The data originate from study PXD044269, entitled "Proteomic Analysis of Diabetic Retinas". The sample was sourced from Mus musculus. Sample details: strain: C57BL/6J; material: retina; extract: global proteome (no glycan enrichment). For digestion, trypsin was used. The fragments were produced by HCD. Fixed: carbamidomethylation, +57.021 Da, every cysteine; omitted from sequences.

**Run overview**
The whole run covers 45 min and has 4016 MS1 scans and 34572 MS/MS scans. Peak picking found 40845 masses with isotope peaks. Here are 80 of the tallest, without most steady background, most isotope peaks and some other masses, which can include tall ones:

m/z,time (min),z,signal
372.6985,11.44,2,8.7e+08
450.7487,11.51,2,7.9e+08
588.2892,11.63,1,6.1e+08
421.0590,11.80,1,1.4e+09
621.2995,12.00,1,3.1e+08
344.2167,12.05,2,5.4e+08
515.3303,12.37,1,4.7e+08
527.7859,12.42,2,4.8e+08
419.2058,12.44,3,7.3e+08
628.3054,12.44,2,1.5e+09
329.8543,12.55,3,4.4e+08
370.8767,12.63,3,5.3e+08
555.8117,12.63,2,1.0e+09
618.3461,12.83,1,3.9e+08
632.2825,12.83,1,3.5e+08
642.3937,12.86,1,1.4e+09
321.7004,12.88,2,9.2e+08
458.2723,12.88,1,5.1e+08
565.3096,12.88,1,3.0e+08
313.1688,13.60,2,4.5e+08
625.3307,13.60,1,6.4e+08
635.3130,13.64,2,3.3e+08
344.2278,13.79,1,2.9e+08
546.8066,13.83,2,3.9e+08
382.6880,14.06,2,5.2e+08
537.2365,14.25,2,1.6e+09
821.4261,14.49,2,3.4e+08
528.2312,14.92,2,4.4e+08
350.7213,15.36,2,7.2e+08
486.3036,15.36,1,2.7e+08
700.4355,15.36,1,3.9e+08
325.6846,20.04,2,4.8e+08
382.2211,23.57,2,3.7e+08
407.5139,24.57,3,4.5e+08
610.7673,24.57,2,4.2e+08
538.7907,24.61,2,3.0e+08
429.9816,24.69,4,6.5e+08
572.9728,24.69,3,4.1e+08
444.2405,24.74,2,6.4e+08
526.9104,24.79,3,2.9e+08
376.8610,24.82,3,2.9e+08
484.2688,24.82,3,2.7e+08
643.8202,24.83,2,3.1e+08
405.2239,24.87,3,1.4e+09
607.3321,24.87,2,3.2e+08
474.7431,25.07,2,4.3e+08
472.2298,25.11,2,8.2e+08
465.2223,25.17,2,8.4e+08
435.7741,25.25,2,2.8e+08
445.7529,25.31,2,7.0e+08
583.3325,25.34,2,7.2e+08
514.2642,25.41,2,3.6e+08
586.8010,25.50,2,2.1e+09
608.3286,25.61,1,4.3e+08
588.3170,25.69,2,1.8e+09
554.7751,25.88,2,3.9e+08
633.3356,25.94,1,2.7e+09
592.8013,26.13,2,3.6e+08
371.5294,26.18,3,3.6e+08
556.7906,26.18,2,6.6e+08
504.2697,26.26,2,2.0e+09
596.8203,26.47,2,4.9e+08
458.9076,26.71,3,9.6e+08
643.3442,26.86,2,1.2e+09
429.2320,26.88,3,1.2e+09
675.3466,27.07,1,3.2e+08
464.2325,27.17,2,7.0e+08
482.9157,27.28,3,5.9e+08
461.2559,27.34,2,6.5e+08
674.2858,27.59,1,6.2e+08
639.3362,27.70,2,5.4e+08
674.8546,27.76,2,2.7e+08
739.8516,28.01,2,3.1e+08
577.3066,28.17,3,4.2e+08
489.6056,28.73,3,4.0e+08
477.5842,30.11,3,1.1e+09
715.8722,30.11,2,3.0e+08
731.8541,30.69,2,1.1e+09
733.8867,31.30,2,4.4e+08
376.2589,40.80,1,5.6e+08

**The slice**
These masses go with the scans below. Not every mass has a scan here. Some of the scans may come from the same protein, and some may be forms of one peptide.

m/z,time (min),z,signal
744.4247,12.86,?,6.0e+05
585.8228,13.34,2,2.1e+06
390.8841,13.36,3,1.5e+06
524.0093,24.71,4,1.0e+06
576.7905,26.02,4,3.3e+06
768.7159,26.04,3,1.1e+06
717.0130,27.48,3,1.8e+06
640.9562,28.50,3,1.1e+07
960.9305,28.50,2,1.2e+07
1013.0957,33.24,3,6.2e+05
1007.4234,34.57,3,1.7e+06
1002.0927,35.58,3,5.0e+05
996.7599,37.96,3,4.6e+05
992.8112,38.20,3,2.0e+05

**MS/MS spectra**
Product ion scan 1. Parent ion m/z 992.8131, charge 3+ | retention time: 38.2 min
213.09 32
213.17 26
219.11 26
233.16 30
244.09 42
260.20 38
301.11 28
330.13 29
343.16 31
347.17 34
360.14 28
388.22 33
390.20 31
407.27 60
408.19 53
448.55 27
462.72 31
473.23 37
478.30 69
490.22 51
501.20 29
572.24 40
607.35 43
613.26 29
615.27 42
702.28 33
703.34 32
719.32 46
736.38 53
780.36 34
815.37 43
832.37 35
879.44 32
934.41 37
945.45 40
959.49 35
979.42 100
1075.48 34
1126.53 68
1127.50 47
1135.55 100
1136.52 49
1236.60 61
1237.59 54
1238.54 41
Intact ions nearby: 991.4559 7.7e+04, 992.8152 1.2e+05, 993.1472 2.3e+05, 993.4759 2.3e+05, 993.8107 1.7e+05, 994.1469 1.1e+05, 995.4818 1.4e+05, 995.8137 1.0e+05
Leading candidate: FAQENELM[Oxidation]FLETSALTGENVEEAFLK
Estimated probability: 0.90
Source protein: Ras-related protein Rab-4B (Rab4b, Q91ZR1)
What each peak is:
y2 +LK	260.20
y3 +F	407.27
y4 +A	478.30
y5 +E	607.35
y6 +E	736.38
y10	1135.55
y11 +T	1236.60
b2 +FA	219.11
b3 +Q	347.17
b7	832.37
b8 +M[Oxidation]	979.42
b5-H2O	572.24
b6-NH3	702.28
b7-NH3	815.37
int GEN	301.11
int ENV	343.16
int FLE	390.20
int LM[Oxidation]F	408.19

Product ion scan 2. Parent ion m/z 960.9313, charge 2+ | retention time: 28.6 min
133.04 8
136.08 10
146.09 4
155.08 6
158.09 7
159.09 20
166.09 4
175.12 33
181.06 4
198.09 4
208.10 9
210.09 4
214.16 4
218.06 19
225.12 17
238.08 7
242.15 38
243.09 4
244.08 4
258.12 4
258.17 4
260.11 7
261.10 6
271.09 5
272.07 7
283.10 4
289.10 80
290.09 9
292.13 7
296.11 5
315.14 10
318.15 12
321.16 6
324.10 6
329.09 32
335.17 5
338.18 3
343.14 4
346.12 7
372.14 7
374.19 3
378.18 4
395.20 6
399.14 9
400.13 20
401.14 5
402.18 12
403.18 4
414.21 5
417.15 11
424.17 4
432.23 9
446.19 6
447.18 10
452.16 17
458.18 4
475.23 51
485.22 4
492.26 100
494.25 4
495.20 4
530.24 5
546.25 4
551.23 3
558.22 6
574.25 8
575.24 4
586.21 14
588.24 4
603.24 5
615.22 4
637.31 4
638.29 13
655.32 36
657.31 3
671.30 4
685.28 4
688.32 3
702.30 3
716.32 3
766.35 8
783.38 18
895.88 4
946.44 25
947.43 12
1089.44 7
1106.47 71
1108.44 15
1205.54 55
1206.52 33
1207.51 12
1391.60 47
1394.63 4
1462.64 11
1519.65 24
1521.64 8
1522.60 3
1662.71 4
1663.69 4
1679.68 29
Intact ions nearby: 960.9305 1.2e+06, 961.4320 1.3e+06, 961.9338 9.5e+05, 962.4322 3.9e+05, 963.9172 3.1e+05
Leading candidate: IQCGAWVCYQYPGYR
Estimated probability: 0.99
Source protein: Beta-crystallin A1 (Cryba1, P02525)
What each peak is:
y1 +R	175.12
y2 +Y	338.18
y3 +G	395.20
y4 +P	492.26
y5 +Y	655.32
y6 +Q	783.38
y7 +Y	946.44
y8 +C	1106.47
y9 +V	1205.54
y10 +W	1391.60
y11 +A	1462.64
b2 +IQ	242.15
b3 +C	402.18
b5 +GA	530.24
b6 +W	716.32
y1-NH3	158.09
y2-NH3	321.16
y3-NH3	378.18
y4-NH3	475.23
y5-NH3	638.29
y6-NH3	766.35
y8-NH3	1089.44
y14-NH3^2	895.88
b2-NH3	225.12
a2	214.16
a3	374.19
a6	688.32
int PG	155.08
int CG	218.06
int VC	260.11
int QC	289.10
int YQ	292.13
int CY-CO	296.11
int GAW	315.14
int YPG	318.15
int CY	324.10
int QCG	346.12
int GAWV	414.21
int WVC	446.19
int CYQ	452.16
int CYQY	615.22
immonium C(cam)	133.04
immonium Y	136.08
immonium W	159.09

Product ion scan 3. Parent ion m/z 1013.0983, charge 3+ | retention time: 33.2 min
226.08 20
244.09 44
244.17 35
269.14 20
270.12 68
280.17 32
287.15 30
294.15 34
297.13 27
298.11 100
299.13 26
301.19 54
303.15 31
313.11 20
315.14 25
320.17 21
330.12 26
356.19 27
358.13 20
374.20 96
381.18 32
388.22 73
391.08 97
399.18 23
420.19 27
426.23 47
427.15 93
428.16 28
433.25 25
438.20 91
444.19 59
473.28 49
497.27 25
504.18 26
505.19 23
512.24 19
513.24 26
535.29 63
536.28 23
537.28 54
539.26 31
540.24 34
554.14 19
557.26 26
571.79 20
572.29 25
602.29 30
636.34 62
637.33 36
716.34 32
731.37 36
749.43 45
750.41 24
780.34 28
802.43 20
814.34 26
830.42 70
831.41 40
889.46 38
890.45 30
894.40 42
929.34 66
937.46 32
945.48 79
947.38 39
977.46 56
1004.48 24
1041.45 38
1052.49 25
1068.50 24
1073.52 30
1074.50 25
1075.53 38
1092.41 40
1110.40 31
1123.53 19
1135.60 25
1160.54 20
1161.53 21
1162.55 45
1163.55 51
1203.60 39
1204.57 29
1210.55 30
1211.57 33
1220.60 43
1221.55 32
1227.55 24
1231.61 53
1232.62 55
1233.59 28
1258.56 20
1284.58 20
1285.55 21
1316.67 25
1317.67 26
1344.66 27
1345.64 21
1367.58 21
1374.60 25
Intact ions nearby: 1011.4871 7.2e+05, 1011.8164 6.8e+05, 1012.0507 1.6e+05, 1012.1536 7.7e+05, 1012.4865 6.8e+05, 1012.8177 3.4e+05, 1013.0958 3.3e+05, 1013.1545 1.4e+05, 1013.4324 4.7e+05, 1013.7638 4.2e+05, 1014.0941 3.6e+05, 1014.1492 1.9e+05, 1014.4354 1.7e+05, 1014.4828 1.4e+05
Leading candidate: QWEICDDYPSLQAM[Oxidation]GWFNNEVGSM[Oxidation]K
Estimated probability: 0.90
Source protein: Beta-crystallin A1 (Cryba1, P02525)
What each peak is:
y2 +M[Oxidation]K	294.15
y3 +S	381.18
y4 +G	438.20
y5 +V	537.28
y5^2	269.14
y7 +NE	780.34
y8 +N	894.40
y9 +F	1041.45
y10 +W	1227.55
y11 +G	1284.58
b3 +QWE	444.19
b8	1110.40
y4-CH4SO	374.20
y4-H2O	420.19
y10-CH4SO	1163.55
b2-H2O	297.13
b2-NH3	298.11
b3-NH3	427.15
b4-H2O	539.26
b4-NH3	540.24
b7-H2O	929.34
b8-H2O	1092.41
a2	287.15
int NNE	358.13

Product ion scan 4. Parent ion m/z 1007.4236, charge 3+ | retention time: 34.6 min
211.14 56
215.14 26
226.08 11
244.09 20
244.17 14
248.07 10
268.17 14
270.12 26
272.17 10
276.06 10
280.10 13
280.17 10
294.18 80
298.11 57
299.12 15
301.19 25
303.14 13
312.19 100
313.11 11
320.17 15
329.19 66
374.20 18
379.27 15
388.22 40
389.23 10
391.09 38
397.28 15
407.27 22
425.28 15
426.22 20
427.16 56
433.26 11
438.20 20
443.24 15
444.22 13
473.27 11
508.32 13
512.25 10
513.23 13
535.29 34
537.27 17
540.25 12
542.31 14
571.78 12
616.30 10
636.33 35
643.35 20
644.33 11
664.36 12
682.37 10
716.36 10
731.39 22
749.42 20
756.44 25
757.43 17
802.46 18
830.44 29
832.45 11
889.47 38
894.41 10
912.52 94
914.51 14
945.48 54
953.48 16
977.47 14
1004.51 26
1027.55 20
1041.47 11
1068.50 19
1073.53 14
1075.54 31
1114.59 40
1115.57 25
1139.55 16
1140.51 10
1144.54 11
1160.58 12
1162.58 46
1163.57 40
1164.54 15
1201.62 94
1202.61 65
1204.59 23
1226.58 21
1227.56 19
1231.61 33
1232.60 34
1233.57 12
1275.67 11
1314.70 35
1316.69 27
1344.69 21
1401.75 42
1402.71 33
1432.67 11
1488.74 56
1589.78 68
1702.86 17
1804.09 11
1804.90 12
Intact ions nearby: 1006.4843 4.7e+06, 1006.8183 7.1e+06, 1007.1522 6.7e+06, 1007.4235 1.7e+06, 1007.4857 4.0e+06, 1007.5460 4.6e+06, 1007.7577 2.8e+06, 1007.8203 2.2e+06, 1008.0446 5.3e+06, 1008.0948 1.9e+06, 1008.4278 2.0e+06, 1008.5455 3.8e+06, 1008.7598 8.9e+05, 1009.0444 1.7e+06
Compared with scan 3, this peptide measures about 17.02 Da lighter. The peaks in common include scan 3's y4, y5, y8, y9 and y10. Moved by the same mass: scan 3's b3 to 427.16.
Leading candidate: [Gln->pyro-Glu]-QWEICDDYPSLQAM[Oxidation]GWFNNEVGSM[Oxidation]K
Estimated probability: 0.90
Source protein: Beta-crystallin A1 (Cryba1, P02525)
What each peak is:
y4	438.20
y5 +V	537.27
y8 +NNE	894.41
y9 +F	1041.47
y10 +W	1227.56
b2 +[Gln->pyro-Glu]-QW	298.11
b3 +E	427.16
b4 +I	540.25
y4-CH4SO	374.20
y7-CH4SO	716.36
y9-CH4SO	977.47
b2-H2O	280.10
a2	270.12
a4	512.25
Looks chimeric with: YRLPSNVDQSALSCSLSADGM[Oxidation]LTFSGPK (3+), giving y2 244.17, y3 301.19, b2 320.17, y4 388.22, y5 535.29, y6 636.33, b6 731.39, y7 749.42, b8 945.48, y9 953.48, y10 1068.50, y11 1139.55, y12 1226.58, b11 1231.61, b12 1344.69

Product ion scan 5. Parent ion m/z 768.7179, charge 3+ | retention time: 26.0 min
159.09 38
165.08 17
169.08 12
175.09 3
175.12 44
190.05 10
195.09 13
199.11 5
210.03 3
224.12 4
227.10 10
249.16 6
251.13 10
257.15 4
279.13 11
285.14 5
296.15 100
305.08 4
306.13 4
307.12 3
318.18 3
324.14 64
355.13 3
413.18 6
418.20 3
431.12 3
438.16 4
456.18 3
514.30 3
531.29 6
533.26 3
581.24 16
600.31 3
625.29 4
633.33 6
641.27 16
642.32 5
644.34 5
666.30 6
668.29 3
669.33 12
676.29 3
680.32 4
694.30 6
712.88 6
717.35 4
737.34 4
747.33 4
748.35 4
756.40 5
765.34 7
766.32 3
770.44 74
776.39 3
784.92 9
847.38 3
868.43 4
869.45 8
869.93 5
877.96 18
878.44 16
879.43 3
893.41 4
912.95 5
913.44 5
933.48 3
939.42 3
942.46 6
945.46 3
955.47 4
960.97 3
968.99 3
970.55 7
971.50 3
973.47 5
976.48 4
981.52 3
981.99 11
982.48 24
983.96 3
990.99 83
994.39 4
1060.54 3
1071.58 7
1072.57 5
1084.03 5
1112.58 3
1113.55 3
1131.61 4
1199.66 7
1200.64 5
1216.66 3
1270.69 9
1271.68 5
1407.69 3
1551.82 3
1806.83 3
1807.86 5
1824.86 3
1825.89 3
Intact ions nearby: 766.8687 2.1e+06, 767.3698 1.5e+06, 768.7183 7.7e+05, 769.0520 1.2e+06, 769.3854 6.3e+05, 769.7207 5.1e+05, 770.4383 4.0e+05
Leading candidate: HWPEWGSHAQTSQIQSIRR
Estimated probability: 0.90
Source protein: Beta-crystallin A1 (Cryba1, P02525)
What each peak is:
y1 +R	175.12
y10	1216.66
y11^2 +A	644.34
y12^2 +H	712.88
y13^2 +S	756.40
y14^2 +G	784.92
y15^2 +W	877.96
y16^2 +E	942.46
y17^2 +P	990.99
y18^2 +W	1084.03
b2 +HW	324.14
y4-NH3	514.30
y8-NH3	970.55
y9-NH3	1071.58
y10-NH3	1199.66
y11-NH3	1270.69
y14-NH3	1551.82
y14-NH3^2	776.39
y15-NH3^2	869.45
y16-H2O^2	933.48
y17-H2O^2	981.99
y17-NH3^2	982.48
b2-H2O	306.13
b12-NH3^2	694.30
a2	296.15
int WPE	413.18
immonium W	159.09

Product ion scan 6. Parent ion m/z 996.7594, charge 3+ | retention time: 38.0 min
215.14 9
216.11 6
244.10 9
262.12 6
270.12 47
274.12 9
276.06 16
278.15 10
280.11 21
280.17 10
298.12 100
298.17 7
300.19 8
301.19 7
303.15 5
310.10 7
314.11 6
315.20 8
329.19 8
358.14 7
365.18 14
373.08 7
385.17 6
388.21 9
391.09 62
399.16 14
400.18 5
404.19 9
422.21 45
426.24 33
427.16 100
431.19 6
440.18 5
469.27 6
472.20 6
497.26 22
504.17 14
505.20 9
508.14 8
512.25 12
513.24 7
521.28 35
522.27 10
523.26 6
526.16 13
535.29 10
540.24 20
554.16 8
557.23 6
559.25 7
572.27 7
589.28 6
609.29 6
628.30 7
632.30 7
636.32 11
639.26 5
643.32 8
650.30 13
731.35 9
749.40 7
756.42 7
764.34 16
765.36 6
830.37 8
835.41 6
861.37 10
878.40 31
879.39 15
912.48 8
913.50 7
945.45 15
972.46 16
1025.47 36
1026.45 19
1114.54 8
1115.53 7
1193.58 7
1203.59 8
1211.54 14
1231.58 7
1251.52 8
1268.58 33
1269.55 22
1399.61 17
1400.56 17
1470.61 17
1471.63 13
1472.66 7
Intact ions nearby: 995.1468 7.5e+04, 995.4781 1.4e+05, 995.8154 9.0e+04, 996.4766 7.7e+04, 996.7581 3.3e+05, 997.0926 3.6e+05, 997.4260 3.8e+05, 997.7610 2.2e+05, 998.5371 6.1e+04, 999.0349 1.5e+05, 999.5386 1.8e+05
Relative to scan 4, this peptide measures about 31.99 Da lighter. The peaks in common include that scan's b2, b3 and b4.
Leading candidate: [Gln->pyro-Glu]-QWEICDDYPSLQAMGWFNNEVGSMK
Estimated probability: 0.99
Source protein: Beta-crystallin A1 (Cryba1, P02525)
What each peak is:
y2 +MK	278.15
y3 +S	365.18
y4 +G	422.21
y5 +V	521.28
y8 +NNE	878.40
y9 +F	1025.47
y9^2	513.24
y10 +W	1211.54
y11 +G	1268.58
y12 +M	1399.61
b2 +[Gln->pyro-Glu]-QW	298.12
b3 +E	427.16
b4 +I	540.24
y4-H2O	404.19
y6-H2O	632.30
y8-NH3	861.37
y8-NH3^2	431.19
b2-H2O	280.11
a2	270.12
a3	399.16
a4	512.25
int FN	262.12
int IC	274.12
int CD	276.06
int NNE	358.14
int CDD	391.09
int NEVG	400.18
int PSLQ	426.24
int ICDD	504.17

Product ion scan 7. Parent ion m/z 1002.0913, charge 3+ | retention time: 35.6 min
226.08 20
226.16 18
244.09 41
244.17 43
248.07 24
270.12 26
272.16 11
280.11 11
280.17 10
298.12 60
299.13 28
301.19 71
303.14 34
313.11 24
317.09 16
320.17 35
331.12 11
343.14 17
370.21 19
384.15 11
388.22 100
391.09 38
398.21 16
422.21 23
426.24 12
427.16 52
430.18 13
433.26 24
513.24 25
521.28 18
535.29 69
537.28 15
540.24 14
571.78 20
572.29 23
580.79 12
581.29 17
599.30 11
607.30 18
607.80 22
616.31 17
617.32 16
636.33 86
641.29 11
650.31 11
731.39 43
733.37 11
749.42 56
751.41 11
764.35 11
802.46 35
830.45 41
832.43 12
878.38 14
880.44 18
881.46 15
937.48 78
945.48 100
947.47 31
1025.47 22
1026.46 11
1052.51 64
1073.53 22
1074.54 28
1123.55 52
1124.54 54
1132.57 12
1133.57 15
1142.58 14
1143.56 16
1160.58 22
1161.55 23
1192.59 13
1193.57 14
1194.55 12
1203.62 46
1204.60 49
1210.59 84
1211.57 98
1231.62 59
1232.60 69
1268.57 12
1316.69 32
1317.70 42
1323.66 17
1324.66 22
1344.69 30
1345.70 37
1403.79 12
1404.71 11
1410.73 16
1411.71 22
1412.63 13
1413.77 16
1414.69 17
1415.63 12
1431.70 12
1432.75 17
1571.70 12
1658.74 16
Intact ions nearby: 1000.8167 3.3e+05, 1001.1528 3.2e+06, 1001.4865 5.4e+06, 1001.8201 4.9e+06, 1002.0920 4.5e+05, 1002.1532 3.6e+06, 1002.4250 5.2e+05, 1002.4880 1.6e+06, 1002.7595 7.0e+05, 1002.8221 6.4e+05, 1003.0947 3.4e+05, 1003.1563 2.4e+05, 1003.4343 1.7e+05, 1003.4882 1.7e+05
Relative to scan 4, the neutral mass is about 16.00 Da lighter. Recurring here: that scan's b2, b3 and b4. Shifted by that mass: scan 4's y4 to 422.21, y5 to 521.28, y9 to 1025.47, y10 to 1211.57.
Leading candidate: [Gln->pyro-Glu]-QWEICDDYPSLQAM[Oxidation]GWFNNEVGSMK
Estimated probability: 0.90
Source protein: Beta-crystallin A1 (Cryba1, P02525)
What each peak is:
y4	422.21
y5 +V	521.28
y6 +E	650.31
y7 +N	764.35
y9 +FN	1025.47
y9^2	513.24
y10 +W	1211.57
y11 +G	1268.57
y12 +M[Oxidation]	1415.63
b2 +[Gln->pyro-Glu]-QW	298.12
b3 +E	427.16
b4 +I	540.24
y10-NH3	1194.55
b2-H2O	280.11
a2	270.12
Looks chimeric with: YRLPSNVDQSALSCSLSADGMLTFSGPK (3+), giving y2 244.17, y3 301.19, b2 320.17, y4 388.22, y5 535.29, y6 636.33, b6 731.39, y7 749.42, b7 830.45, y9 937.48, b8 945.48, y10 1052.51, b9 1073.53, y13 1323.66, b12 1344.69

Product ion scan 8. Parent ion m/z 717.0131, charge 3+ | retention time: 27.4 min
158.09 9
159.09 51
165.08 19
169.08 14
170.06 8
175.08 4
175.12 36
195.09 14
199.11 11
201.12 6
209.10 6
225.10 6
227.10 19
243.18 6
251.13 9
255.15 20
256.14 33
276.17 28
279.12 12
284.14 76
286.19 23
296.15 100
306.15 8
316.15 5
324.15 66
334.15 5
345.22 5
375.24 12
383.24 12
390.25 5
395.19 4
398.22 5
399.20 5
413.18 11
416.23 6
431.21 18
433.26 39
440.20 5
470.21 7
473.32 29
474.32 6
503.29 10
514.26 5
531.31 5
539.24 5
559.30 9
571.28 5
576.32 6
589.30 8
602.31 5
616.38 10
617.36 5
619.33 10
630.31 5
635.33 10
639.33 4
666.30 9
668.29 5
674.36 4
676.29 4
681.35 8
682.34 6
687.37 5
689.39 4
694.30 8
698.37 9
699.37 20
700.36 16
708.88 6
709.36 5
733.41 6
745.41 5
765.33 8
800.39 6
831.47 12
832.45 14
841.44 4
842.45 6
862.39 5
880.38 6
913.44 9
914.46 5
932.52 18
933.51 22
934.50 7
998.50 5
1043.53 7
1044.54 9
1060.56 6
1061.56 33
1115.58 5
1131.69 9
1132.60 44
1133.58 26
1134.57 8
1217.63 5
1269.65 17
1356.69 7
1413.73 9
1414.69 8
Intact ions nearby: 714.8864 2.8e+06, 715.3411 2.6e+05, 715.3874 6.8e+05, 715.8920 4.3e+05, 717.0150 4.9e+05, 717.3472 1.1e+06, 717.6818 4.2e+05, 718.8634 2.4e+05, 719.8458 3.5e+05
Relative to scan 5, this peptide measures about 155.11 Da lighter. The peaks in common include scan 5's b2 and y1. Moved by the same mass, divided by the ion's charge: scan 5's y10 to 1061.56 (y9 here), y12^2 to 635.33 (y11^2 here), y15^2 to 800.39 (y14^2 here), y17^2 to 913.44 (y16^2 here).
Leading candidate: HWPEWGSHAQTSQ[Deamidated]IQSIR
Estimated probability: 0.80
Also possible: HWPEWGSHAQ[Deamidated]TSQIQSIR, 0.10
Source protein: Beta-crystallin A1 (Cryba1, P02525)
What each peak is, assuming the first:
y1 +R	175.12
y3 +SI	375.24
y4 +Q	503.29
y5 +I	616.38
y6 +Q[Deamidated]	745.41
y7 +S	832.45
y8 +T	933.51
y9 +Q	1061.56
y10 +A	1132.60
y11 +H	1269.65
y11^2	635.33
y12 +S	1356.69
y13 +G	1413.73
y14^2 +W	800.39
y16^2 +PE	913.44
b2 +HW	324.15
b7	880.38
y1-NH3	158.09
y9-H2O	1043.53
y9-NH3	1044.54
y10-NH3	1115.58
b12-NH3^2	694.30
a2	296.15
int WPE	413.18
int PEWG	470.21
immonium W	159.09

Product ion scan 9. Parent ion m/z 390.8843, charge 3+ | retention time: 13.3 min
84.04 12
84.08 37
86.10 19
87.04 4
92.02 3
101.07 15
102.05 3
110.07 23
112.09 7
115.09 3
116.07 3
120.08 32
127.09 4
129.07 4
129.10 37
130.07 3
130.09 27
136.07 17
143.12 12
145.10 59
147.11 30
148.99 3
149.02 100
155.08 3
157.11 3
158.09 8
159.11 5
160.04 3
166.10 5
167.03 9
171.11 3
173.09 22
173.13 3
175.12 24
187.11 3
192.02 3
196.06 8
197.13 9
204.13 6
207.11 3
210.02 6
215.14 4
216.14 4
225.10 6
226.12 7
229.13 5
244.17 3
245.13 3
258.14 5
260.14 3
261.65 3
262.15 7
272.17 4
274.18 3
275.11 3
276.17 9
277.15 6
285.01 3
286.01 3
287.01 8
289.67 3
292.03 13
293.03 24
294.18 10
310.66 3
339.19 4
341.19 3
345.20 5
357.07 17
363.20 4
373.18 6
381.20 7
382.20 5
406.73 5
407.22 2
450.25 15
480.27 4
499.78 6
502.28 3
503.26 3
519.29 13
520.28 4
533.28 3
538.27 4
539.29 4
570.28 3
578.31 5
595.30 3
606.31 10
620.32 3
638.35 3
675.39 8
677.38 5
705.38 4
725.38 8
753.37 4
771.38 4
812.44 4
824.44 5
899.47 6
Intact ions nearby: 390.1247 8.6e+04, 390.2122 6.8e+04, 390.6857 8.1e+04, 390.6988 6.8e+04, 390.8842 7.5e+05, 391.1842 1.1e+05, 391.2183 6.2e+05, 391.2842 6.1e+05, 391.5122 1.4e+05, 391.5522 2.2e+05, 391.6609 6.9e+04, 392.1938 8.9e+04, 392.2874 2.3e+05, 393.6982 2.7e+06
Leading candidate: TAVSHRPGAFK
Estimated probability: 0.99
Source protein: Myeloid-derived growth factor (Mydgf, Q9CPT4)
What each peak is:
y1 +K	147.11
y2 +F	294.18
y5 +PGA	519.29
y6 +R	675.39
y7 +H	812.44
y7^2	406.73
y8 +S	899.47
y8^2	450.25
y9^2 +V	499.78
b2 +TA	173.09
y1-H2O	129.10
y1-NH3	130.09
y2-H2O	276.17
b2-H2O	155.08
b4-H2O	341.19
a2	145.10
int PGA	226.12
int AVS	258.14
int PGAF	373.18
int SHR	381.20
immonium K-NH3	84.08
immonium H	110.07
immonium R-NH3	112.09
immonium F	120.08

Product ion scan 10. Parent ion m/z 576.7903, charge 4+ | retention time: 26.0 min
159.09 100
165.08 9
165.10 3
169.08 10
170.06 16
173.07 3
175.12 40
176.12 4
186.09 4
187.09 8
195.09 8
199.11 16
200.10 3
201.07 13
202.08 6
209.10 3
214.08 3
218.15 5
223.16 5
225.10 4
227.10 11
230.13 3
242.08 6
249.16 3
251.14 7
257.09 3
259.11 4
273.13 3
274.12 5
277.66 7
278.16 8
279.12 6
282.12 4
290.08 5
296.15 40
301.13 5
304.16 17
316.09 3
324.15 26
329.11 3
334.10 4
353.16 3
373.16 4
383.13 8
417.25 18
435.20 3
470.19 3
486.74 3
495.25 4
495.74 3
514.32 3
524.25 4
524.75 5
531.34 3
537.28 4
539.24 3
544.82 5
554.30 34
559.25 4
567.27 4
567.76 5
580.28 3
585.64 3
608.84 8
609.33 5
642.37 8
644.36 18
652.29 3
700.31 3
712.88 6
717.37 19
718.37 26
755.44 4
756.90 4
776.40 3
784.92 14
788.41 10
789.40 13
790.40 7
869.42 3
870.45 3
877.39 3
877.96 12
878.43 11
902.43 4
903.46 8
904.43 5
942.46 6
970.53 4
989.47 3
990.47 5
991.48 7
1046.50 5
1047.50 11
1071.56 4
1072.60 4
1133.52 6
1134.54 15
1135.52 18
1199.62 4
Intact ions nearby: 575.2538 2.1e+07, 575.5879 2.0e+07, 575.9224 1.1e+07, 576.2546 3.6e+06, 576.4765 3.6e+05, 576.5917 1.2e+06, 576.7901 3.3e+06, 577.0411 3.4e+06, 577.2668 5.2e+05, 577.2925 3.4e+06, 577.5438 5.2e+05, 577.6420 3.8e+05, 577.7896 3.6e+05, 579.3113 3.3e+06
The same neutral mass as scan 5, at another charge and at about the same time. Recurring here: scan 5's b2, y1, y14^2 and y15^2.
Leading candidate: HWPEWGSHAQTSQIQSIRR
Estimated probability: 0.99
Source protein: Beta-crystallin A1 (Cryba1, P02525)
What each peak is:
y1 +R	175.12
y4 +SIR	531.34
y9^2	544.82
y10^2 +Q	608.84
y11^2 +A	644.36
y14^2 +GSH	784.92
y15^2 +W	877.96
y15^3	585.64
b2 +HW	324.15
y4-NH3	514.32
y5-NH3	642.37
y6-NH3	755.44
y8-NH3	970.53
y14-NH3^2	776.40
a2	296.15
int GSH	282.12
int GSHA	353.16
immonium W	159.09
y1 iso1	176.12

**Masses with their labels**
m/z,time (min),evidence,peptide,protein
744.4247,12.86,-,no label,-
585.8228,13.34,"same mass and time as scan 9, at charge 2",TAVSHRPGAFK,Mydgf
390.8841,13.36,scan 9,TAVSHRPGAFK,Mydgf
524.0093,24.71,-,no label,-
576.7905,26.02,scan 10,HWPEWGSHAQTSQIQSIRR,Cryba1
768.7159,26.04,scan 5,HWPEWGSHAQTSQIQSIRR,Cryba1
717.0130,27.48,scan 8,HWPEWGSHAQTSQ[Deamidated]IQSIR (site uncertain),Cryba1
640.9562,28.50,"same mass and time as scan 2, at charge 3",IQCGAWVCYQYPGYR,Cryba1
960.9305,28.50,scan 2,IQCGAWVCYQYPGYR,Cryba1
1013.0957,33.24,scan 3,QWEICDDYPSLQAM[Oxidation]GWFNNEVGSM[Oxidation]K,Cryba1
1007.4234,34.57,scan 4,[Gln->pyro-Glu]-QWEICDDYPSLQAM[Oxidation]GWFNNEVGSM[Oxidation]K,Cryba1
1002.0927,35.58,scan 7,[Gln->pyro-Glu]-QWEICDDYPSLQAM[Oxidation]GWFNNEVGSMK,Cryba1
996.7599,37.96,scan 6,[Gln->pyro-Glu]-QWEICDDYPSLQAMGWFNNEVGSMK,Cryba1
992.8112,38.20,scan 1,FAQENELM[Oxidation]FLETSALTGENVEEAFLK,Rab4b

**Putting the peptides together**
- Scans 2, 3, 4, 5, 6, 7, 8 and 10: 4 peptides of Beta-crystallin A1 (Cryba1, P02525). These scans cover residues 121-160 and 177-195 of its 198 residues.